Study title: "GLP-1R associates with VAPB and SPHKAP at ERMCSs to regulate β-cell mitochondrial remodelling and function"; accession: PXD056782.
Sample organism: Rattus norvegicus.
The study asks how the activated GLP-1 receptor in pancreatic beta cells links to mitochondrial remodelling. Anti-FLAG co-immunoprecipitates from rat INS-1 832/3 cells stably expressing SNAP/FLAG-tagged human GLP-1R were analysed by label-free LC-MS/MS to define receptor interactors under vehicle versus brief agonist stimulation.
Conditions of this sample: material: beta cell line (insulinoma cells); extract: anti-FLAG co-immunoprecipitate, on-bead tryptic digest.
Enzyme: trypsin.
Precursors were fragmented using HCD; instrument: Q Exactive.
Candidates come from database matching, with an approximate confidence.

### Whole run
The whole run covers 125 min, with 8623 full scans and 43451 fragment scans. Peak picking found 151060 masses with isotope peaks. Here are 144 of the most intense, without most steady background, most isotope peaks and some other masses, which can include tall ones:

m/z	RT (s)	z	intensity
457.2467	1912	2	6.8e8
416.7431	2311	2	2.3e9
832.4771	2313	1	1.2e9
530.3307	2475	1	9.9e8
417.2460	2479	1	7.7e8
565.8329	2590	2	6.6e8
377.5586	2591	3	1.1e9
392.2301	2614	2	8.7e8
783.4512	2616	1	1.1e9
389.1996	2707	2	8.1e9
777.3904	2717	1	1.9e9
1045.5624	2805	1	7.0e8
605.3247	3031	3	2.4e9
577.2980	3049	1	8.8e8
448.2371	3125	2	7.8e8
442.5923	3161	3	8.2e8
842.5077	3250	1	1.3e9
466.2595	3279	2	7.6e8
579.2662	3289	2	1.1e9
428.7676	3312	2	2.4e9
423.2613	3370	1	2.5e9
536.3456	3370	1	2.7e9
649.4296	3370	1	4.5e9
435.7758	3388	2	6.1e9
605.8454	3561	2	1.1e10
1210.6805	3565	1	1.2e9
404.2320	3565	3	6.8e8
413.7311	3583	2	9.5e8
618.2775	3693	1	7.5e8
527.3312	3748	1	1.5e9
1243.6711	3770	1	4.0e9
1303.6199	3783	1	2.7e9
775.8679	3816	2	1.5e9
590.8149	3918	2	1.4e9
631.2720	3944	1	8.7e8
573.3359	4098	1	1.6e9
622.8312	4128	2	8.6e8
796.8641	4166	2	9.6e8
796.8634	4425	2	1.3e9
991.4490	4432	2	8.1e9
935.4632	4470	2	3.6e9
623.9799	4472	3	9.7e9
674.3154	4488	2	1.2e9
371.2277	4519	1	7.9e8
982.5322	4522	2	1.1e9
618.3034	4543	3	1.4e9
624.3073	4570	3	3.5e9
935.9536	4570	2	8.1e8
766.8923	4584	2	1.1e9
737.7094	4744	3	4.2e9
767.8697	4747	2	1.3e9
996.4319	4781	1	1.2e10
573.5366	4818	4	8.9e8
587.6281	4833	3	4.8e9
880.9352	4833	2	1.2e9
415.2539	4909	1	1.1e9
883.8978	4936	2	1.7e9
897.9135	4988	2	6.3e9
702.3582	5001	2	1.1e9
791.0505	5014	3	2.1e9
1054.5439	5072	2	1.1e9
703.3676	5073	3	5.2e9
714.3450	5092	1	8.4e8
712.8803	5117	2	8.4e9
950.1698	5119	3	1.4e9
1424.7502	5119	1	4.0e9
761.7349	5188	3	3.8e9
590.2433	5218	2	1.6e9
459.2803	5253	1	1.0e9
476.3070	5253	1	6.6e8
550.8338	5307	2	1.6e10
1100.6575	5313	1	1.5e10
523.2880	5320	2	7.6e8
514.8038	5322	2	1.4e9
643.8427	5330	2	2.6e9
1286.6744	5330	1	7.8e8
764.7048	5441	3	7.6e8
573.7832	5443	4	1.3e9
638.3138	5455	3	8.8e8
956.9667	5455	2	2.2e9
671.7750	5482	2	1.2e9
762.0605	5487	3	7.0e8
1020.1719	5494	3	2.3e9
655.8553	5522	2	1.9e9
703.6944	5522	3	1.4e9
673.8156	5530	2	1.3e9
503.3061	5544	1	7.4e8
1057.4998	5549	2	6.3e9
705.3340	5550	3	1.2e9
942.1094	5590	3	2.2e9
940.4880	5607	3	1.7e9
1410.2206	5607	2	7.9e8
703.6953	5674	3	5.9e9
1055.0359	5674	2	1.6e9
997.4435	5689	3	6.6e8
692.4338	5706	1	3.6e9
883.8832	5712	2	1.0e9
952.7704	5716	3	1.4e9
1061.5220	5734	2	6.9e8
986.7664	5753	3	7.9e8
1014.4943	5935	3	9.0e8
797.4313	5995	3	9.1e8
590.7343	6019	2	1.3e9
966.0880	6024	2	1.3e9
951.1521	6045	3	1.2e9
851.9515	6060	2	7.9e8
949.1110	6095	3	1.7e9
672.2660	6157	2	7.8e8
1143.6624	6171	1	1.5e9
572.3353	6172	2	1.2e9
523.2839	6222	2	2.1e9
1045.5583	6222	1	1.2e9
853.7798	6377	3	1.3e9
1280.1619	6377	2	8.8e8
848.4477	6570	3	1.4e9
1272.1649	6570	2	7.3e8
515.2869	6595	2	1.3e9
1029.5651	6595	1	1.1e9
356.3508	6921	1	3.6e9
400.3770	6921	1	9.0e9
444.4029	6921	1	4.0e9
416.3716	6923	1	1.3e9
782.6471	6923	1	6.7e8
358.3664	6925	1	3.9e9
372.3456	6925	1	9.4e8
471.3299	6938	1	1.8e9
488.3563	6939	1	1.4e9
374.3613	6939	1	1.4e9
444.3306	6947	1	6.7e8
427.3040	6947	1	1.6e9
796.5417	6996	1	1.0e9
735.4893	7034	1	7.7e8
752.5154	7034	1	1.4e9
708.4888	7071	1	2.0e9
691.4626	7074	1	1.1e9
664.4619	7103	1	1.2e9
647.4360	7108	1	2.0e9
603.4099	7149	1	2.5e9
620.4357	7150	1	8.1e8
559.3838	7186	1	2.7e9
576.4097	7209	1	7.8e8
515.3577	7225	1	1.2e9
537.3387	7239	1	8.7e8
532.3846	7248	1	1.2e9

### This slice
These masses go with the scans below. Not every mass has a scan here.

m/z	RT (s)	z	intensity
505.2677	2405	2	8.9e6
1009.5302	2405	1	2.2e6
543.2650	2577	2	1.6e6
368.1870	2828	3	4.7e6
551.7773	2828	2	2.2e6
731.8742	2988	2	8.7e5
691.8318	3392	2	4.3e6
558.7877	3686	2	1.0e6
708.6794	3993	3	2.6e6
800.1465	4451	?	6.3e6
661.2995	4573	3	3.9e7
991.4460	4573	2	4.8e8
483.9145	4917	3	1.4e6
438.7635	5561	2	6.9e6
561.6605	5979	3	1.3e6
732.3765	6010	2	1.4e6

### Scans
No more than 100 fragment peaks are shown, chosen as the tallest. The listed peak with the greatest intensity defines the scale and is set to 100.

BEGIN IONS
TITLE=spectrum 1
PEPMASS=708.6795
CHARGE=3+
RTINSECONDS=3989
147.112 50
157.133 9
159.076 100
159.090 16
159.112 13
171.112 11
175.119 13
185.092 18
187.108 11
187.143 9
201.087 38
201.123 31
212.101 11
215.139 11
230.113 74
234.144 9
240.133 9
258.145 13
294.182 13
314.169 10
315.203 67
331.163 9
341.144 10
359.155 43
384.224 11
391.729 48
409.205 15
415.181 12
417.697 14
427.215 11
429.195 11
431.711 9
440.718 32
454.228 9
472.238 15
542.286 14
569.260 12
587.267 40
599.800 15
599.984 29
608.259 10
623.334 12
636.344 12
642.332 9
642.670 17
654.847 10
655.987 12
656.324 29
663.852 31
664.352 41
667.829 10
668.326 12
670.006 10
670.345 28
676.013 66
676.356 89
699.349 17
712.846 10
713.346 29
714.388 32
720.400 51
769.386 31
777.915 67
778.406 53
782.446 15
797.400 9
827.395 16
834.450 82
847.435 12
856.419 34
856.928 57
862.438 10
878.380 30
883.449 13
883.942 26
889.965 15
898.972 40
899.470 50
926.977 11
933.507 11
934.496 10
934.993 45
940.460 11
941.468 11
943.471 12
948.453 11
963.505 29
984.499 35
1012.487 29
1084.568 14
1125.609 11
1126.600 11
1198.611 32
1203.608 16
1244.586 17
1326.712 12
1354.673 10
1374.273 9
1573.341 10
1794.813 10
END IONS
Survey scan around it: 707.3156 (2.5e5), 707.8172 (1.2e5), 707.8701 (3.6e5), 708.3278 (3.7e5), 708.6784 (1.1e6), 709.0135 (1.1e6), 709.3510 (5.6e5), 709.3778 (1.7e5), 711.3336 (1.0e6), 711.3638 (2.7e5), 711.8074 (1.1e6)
Proposed sequence: TGAELDIKDVSDERLS[Phospho]PAK
Match confidence: 0.90
Labelled peaks: y1 (147.112), b2 (159.076), internal VS-CO (159.112), internal VS (187.108), internal AE (201.087), y2-NH3 (201.123), b3-H2O (212.101), b3 (230.113), internal AEL (314.169), y3 (315.203), a4 (331.163), b4-H2O (341.144), b4 (359.155), y4-H3PO4 (384.224), y7-H3PO4++ (391.729), internal AELD (429.195), y7-H2O++ (431.711), y7++ (440.718), b5-H2O (454.228), b5 (472.238), y10-H3PO4++ (542.286), b6-H2O (569.260), b6 (587.267), y11-H3PO4++ (599.800), y17+++ (655.987), y12-H3PO4++ (663.852), y12-H3PO4++ 13C (664.352), precursor-H3PO4+++ (676.013), y12++ (712.846), y13-H3PO4++ (720.400), y13++ (769.386), y14-H3PO4++ (777.915), y7-H3PO4 (782.446), y15-H3PO4++ (834.450), b16-H3PO4++ (856.419), b16-H3PO4++ 13C (856.928), y15++ (883.449), y16-H3PO4++ (898.972), y16-H3PO4++ 13C (899.470), y17-H3PO4++ (934.496), b18-H3PO4++ (940.460), b9 (943.471), y9-H3PO4 (984.499), y11-H3PO4 (1198.611), b12 (1244.586), y12-H3PO4 (1326.712)

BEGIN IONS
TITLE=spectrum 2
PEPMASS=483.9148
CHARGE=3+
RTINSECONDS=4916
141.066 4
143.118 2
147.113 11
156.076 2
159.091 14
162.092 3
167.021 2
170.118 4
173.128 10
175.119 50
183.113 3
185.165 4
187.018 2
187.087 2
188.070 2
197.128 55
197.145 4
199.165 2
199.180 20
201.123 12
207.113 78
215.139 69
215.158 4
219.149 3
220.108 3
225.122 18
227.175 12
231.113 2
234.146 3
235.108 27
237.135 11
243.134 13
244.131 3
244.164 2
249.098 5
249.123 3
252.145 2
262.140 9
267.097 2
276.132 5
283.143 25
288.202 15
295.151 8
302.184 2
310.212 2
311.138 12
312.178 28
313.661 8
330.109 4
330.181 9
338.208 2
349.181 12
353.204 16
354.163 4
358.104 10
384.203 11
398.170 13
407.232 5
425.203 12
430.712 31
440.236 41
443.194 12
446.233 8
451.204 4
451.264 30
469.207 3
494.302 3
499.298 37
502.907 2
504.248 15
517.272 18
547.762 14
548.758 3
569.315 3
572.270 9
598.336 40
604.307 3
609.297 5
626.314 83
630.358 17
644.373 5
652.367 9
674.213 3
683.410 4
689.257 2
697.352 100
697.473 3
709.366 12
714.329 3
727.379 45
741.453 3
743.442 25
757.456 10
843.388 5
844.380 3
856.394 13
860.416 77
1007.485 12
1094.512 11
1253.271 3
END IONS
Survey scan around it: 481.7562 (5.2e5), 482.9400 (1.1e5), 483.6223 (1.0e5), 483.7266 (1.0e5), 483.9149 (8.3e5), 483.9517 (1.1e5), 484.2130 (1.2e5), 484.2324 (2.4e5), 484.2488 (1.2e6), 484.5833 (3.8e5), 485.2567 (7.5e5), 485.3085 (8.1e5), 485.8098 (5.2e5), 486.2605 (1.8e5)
Proposed sequence: ELLSFYAWQHR
Match confidence: 0.99
Labelled peaks: imm(W) (159.091), internal LS-CO (173.128), y1 (175.119), internal LS-H2O (183.113), internal LL-CO (199.180), internal LS (201.123), internal SF-CO (207.113), a2 (215.139), b2-H2O (225.122), internal LL (227.175), internal SF (235.108), b2 (243.134), internal FY-CO (283.143), y2-NH3 (295.151), internal FY (311.138), y2 (312.178), y4++ (313.661), b3-H2O (338.208), y5++ (349.181), internal SFY (398.170), y6++ (430.712), y3 (440.236), internal SFYA (469.207), y7++ (504.248), y8++ (547.762), y9++ (604.307), y4 (626.314), y5 (697.352), y6-NH3 (843.388), y6 (860.416), y7 (1007.485), y8 (1094.512)

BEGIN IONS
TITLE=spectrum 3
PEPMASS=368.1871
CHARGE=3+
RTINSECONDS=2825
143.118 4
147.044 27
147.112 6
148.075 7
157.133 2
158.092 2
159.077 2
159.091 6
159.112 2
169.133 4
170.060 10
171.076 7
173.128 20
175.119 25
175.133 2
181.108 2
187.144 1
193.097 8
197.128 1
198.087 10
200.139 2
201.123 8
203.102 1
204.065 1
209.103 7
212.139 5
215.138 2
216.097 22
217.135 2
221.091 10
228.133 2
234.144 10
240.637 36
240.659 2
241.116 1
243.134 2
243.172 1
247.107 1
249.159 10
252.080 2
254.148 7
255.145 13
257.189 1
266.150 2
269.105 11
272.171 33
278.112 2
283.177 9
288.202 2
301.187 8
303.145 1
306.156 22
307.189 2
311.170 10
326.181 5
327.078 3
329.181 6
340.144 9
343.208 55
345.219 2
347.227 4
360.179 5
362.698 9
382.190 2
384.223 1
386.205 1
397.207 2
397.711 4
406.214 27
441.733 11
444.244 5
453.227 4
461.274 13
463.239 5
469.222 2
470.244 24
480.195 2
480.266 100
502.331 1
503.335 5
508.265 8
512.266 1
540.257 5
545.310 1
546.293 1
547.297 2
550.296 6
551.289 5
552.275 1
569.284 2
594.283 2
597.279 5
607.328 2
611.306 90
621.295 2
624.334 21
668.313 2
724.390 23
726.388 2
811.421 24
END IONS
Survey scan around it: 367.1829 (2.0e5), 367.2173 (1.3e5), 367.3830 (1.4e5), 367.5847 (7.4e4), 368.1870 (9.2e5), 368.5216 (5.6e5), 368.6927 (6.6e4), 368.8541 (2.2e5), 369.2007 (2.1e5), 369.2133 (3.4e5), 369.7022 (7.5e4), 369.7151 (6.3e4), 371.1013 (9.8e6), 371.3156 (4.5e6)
Proposed sequence: YGASLMHAPR
Match confidence: 0.99
Labelled peaks: y1-NH3 (158.092), internal AS (159.077), internal SL-CO (173.128), y1 (175.119), internal HA-CO (181.108), a2 (193.097), internal GAS-H2O (198.087), internal SL (201.123), internal HA (209.103), internal GAS (216.097), b2 (221.091), y4++ (240.637), y2-NH3 (255.145), internal MH (269.105), y2 (272.171), y5++ (306.156), y3-NH3 (326.181), internal GASL (329.181), internal MHA (340.144), y3 (343.208), y6++ (362.698), internal LMH (382.190), y7-H2O++ (397.207), y7++ (406.214), y8++ (441.733), internal LMHA (453.227), y4-NH3 (463.239), internal SLMH (469.222), y9++ (470.244), y4 (480.266), y5-NH3 (594.283), y5 (611.306), y6 (724.390), y7 (811.421)

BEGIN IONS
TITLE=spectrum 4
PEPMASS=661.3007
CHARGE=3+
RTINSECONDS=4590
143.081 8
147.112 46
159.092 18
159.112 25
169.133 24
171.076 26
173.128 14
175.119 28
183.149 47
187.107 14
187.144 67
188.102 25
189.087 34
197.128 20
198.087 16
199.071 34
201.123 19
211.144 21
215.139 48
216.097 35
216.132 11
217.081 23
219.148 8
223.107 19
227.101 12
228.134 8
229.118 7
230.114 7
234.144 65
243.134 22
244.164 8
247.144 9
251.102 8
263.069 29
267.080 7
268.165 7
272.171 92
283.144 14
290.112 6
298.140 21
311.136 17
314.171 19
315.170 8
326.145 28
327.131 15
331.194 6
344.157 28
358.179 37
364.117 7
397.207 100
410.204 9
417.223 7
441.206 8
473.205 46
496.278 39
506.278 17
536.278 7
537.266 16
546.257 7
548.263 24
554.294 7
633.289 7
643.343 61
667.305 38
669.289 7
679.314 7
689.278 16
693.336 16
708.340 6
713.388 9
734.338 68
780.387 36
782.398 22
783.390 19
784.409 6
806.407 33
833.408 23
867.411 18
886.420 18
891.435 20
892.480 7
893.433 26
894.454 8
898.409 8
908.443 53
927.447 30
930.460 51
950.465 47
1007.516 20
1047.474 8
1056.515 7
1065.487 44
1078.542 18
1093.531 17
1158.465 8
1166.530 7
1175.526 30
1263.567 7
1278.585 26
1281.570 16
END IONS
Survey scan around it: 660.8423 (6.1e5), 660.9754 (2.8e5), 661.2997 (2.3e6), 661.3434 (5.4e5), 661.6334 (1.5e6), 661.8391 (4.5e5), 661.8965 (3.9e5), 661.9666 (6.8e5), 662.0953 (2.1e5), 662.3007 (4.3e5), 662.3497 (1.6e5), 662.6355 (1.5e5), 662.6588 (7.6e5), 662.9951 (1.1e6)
Proposed sequence: SEYCLPLGGYDYNPHPR picked at isotope +1
Match confidence: 0.99
Labelled peaks: y1 (175.119), a2 (189.087), b2-H2O (199.071), b2 (217.081), y2 (272.171), y7-NH3++ (441.206), y4 (506.278), y12++ (693.336), y6 (783.390), y7 (898.409), b10-H2O (1065.487), y10 (1175.526)

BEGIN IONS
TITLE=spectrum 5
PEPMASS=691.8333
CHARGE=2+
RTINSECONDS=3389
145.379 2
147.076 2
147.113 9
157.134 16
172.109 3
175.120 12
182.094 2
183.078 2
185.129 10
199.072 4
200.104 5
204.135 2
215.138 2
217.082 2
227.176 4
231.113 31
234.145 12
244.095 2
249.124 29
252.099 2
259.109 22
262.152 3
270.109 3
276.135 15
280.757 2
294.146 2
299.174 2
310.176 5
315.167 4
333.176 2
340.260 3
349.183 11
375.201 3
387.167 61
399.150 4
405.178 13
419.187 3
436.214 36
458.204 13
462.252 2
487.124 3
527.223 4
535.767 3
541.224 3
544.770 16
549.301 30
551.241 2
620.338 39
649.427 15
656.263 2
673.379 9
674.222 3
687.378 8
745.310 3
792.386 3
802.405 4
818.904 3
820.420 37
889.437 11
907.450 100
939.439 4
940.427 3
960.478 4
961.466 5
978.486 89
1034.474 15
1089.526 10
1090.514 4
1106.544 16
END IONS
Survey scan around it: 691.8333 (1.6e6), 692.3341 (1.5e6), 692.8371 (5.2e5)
Proposed sequence: EFQASEAALSSSR
Match confidence: 0.99
Labelled peaks: internal AL-CO (157.134), internal QA-CO (172.109), y1 (175.120), internal AL (185.129), internal SE-H2O (199.072), internal QA (200.104), internal SE (217.082), a2 (249.124), b2-H2O (259.109), y2 (262.152), internal FQ (276.135), y3 (349.183), b3-H2O (387.167), b3 (405.178), y4-NH3 (419.187), y4 (436.214), b4-H2O (458.204), y11-H2O++ (544.770), y5 (549.301), y6 (620.338), b7-H2O (745.310), y8-H2O (802.405), y8 (820.420), y9-H2O (889.437), y9 (907.450), y10-H2O (960.478), y10-NH3 (961.466), y10 (978.486), b10 (1034.474), y11-NH3 (1089.526), y11 (1106.544)

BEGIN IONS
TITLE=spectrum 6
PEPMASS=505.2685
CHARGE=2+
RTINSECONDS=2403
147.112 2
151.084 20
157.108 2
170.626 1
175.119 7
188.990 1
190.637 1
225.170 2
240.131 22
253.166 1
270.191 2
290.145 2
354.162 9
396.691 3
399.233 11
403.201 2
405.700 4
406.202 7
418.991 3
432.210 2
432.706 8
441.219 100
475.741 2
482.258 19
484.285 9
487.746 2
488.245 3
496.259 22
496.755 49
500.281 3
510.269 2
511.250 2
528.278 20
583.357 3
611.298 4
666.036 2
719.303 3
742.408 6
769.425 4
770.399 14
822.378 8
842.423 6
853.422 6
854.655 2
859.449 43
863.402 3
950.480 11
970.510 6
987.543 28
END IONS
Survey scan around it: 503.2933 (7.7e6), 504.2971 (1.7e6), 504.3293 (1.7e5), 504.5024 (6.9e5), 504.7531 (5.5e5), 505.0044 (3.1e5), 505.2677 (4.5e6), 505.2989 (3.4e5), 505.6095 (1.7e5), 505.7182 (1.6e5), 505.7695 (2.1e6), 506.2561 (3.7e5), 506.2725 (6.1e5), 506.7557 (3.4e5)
Proposed sequence: RLEELEAK with a sodium ion in place of a proton (+21.982 Da); the site is not settled
Match confidence: 0.90
Labelled peaks: y1 (147.112), b2-NH3 (253.166), b2 (270.191), b6++ (396.691), b3 (399.233), b7++ (432.210), y4 (482.258), precursor-H2O++ (496.259), precursor-NH3++ (496.755), a4 (500.281), b4-H2O (510.269), b4-NH3 (511.250), b4 (528.278), y5 (611.298), y7 (853.422)

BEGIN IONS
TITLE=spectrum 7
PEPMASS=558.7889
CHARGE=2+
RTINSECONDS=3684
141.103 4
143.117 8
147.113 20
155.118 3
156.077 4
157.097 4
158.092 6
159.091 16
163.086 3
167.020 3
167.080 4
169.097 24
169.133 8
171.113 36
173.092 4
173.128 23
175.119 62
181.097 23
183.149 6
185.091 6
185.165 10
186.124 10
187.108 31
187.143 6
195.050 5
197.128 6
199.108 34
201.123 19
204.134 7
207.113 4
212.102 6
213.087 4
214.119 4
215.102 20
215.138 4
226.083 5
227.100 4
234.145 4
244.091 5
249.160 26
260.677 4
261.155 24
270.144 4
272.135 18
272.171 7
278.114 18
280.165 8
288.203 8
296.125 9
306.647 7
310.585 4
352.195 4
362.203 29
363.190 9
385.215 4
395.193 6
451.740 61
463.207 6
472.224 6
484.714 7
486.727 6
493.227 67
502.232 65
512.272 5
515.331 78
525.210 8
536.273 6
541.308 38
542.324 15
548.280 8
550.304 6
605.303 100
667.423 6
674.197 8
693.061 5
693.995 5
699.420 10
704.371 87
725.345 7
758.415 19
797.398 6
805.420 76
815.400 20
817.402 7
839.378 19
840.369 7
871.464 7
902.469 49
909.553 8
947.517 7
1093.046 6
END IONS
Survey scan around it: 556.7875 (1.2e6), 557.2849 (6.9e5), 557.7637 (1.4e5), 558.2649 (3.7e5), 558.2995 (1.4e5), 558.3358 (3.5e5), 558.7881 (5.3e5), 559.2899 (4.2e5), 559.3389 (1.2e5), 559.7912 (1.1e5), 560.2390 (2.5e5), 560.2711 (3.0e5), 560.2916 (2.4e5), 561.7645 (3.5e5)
Proposed sequence: VDPTVGWTGGK
Match confidence: 0.99
Labelled peaks: y1 (147.113), imm(W) (159.091), y2-H2O (186.124), a2 (187.108), y2 (204.134), b2 (215.102), y3 (261.155), y4 (362.203), b4-H2O (395.193), y9++ (451.740), b5 (512.272), y5 (548.280), y6 (605.303), y7 (704.371), y8 (805.420), y9 (902.469)

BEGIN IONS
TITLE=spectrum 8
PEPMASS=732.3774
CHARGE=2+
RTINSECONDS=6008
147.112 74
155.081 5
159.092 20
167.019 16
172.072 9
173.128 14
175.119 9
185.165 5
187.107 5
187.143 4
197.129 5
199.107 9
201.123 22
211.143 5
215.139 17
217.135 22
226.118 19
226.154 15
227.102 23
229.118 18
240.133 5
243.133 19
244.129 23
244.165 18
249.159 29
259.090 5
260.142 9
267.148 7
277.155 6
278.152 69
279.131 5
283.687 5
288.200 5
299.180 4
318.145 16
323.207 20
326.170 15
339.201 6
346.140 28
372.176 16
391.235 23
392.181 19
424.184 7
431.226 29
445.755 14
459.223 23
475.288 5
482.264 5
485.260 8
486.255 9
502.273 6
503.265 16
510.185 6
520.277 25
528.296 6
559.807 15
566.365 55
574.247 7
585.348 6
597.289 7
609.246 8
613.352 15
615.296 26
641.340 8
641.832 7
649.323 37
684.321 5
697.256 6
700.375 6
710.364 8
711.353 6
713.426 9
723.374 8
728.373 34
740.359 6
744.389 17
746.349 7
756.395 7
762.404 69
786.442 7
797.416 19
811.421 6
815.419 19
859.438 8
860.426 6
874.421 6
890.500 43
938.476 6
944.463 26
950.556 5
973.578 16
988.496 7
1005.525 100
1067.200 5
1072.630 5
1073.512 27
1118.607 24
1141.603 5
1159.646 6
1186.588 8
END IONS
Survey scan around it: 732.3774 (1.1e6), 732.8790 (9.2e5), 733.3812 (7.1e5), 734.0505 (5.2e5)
Proposed sequence: [Gln->pyro-Glu]-QAYIDKLEELMK
Match confidence: 0.99
Labelled peaks: y1 (147.112), a2 (155.081), internal ID-CO (201.123), internal LE-CO (215.139), internal ID (229.118), internal LE (243.133), internal DK (244.129), internal YI-CO (249.159), internal EE (259.090), y2-H2O (260.142), internal YI (277.155), y2 (278.152), a3 (318.145), b3 (346.140), internal LEE (372.176), y3 (391.235), internal YID (392.181), a4 (431.226), y7++ (445.755), b4 (459.223), internal LEEL (485.260), internal DKLE (486.255), y4-H2O (502.273), y8++ (503.265), y4 (520.277), y9++ (559.807), b5 (574.247), y10++ (641.340), y5 (649.323), precursor-H2O++ (723.374), y6-H2O (744.389), y6 (762.404), b7-H2O (797.416), b7 (815.419), y7 (890.500), b8 (944.463), y8-NH3 (988.496), y8 (1005.525), b9 (1073.512), y9 (1118.607), b10 (1186.588)

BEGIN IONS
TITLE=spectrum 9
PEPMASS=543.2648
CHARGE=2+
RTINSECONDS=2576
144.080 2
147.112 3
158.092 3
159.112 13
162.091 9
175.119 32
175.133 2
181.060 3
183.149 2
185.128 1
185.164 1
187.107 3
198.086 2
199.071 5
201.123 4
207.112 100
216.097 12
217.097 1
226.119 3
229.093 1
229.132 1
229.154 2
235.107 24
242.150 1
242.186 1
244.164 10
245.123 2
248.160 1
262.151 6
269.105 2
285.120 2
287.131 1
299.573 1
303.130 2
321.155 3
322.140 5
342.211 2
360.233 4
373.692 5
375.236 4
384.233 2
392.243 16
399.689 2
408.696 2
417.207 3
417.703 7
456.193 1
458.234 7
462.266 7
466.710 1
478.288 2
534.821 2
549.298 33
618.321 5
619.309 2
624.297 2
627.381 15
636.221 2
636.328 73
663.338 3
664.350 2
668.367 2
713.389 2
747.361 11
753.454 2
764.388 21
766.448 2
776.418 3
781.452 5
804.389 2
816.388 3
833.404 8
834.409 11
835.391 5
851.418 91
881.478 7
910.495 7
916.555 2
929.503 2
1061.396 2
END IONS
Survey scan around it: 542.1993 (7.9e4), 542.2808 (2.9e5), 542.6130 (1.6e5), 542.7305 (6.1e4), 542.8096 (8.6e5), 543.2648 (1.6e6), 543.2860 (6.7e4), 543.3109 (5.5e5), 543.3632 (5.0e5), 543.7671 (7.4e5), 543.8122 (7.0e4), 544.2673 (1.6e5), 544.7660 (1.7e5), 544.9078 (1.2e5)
Proposed sequence: SFSQSSSLSR
Match confidence: 0.99
Labelled peaks: y1-NH3 (158.092), y1 (175.119), internal SQ-H2O (198.086), internal SL (201.123), a2 (207.112), internal SQ (216.097), b2-H2O (217.097), b2 (235.107), y2-NH3 (245.123), y2 (262.151), internal SQS-H2O (285.120), internal SQS (303.130), b3 (322.140), y7-H2O++ (373.692), y3 (375.236), y8-H2O++ (417.207), y8-NH3++ (417.703), y4 (462.266), y5 (549.298), y6-H2O (618.321), y6-NH3 (619.309), y6 (636.328), y7-NH3 (747.361), y7 (764.388), y8-H2O (833.404), y8 (851.418)

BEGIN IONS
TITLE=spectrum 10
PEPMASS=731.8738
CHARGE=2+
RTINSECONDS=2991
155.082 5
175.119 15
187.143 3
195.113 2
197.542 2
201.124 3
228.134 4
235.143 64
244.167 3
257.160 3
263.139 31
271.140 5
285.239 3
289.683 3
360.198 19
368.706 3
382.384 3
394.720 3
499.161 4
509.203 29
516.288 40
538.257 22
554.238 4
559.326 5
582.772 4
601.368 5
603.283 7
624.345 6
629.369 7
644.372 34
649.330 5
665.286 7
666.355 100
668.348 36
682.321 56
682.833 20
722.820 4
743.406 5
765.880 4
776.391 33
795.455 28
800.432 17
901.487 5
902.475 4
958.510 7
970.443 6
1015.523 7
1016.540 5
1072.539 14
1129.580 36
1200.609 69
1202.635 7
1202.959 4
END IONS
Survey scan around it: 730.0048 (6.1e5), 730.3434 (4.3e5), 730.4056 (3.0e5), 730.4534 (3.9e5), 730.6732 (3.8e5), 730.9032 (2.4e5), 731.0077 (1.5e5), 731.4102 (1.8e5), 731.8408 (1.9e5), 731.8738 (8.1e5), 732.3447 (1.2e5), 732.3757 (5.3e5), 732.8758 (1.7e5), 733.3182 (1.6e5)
Proposed sequence: YVAGGGGTGNIGVGQR
Match confidence: 0.99
Labelled peaks: y1 (175.119), internal NI (228.134), a2 (235.143), b2 (263.139), y3 (360.198), y5 (516.288), y6 (629.369), y7 (743.406), y8 (800.432), y9 (901.487), y10 (958.510), y11 (1015.523), y12 (1072.539), y13 (1129.580), y14 (1200.609)

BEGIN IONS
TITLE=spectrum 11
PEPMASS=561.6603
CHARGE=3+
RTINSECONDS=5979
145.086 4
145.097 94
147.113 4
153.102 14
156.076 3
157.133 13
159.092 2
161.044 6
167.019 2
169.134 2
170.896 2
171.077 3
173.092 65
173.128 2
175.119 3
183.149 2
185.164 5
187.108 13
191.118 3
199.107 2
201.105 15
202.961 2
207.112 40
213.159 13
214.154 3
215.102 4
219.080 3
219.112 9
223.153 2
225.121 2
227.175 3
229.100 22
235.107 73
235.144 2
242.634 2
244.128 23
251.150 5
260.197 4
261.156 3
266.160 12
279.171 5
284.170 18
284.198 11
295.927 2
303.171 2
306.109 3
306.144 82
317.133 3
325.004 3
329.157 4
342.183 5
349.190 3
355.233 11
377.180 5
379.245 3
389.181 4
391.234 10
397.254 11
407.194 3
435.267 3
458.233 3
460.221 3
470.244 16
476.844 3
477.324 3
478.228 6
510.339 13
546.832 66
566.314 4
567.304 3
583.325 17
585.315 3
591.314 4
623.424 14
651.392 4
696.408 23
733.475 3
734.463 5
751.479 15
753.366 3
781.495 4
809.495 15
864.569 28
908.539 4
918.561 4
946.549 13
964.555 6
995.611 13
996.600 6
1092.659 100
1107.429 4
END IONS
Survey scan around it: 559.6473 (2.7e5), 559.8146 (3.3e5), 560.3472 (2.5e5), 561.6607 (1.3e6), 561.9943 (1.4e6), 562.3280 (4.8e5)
Proposed sequence: TAAYAIPMLQLLLHK
Match confidence: 0.99
Labelled peaks: a2 (145.097), y1 (147.113), b2 (173.092), internal PM-CO (201.105), internal AY-CO (207.112), internal LH-CO (223.153), internal LL (227.175), internal PM (229.100), internal AY (235.107), b3 (244.128), internal LH (251.150), y2-H2O (266.160), y2 (284.170), internal AAY (306.144), internal IPM (342.183), internal LQL (355.233), internal AAYA (377.180), y3-H2O (379.245), b4-H2O (389.181), y3 (397.254), b4 (407.194), b5-H2O (460.221), internal PMLQ (470.244), b5 (478.228), y4 (510.339), y9++ (546.832), internal PMLQL (583.325), b6 (591.314), y5 (623.424), internal PMLQLL (696.408), y6-NH3 (734.463), y6 (751.479), y7 (864.569), y8 (995.611), y9 (1092.659)

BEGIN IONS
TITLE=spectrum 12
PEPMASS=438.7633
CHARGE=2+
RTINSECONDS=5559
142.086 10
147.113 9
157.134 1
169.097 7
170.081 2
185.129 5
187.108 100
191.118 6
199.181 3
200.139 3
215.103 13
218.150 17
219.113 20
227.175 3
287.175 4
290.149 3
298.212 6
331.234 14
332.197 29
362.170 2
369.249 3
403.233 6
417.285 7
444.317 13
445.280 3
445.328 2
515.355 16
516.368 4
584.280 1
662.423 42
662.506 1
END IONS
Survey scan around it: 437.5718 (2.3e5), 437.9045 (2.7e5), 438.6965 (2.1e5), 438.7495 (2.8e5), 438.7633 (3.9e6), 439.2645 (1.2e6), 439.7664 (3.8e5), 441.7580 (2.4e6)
Proposed sequence: DVFALIAK
Match confidence: 0.99
Labelled peaks: y1 (147.113), internal AL-CO (157.134), internal AL (185.129), a2 (187.108), internal FA-CO (191.118), internal LI-CO (199.181), y2-H2O (200.139), b2 (215.103), y2 (218.150), internal FA (219.113), internal LI (227.175), internal ALI (298.212), y3 (331.234), internal FAL (332.197), b3 (362.170), internal ALIA (369.249), y4 (444.317), internal FALI (445.280), y5 (515.355), y6 (662.423)

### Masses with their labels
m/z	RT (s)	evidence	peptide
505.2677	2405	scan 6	RLEELEAK plus a sodium ion in place of a proton (+21.982 Da), site not determined
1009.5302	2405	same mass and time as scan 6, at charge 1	RLEELEAK, carrying a sodium ion in place of a proton (+21.982 Da) at an undetermined site
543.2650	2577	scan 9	SFSQSSSLSR
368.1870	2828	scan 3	YGASLMHAPR
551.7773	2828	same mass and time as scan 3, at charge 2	YGASLMHAPR
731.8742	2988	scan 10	YVAGGGGTGNIGVGQR
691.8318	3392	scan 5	EFQASEAALSSSR
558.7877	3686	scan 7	VDPTVGWTGGK
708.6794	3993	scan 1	TGAELDIKDVSDERLS[Phospho]PAK
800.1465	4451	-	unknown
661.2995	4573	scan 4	SEYCLPLGGYDYNPHPR picked at isotope +1
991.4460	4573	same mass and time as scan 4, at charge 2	SEYCLPLGGYDYNPHPR picked at isotope +1
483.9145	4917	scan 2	ELLSFYAWQHR
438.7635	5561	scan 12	DVFALIAK
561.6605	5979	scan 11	TAAYAIPMLQLLLHK
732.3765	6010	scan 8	[Gln->pyro-Glu]-QAYIDKLEELMK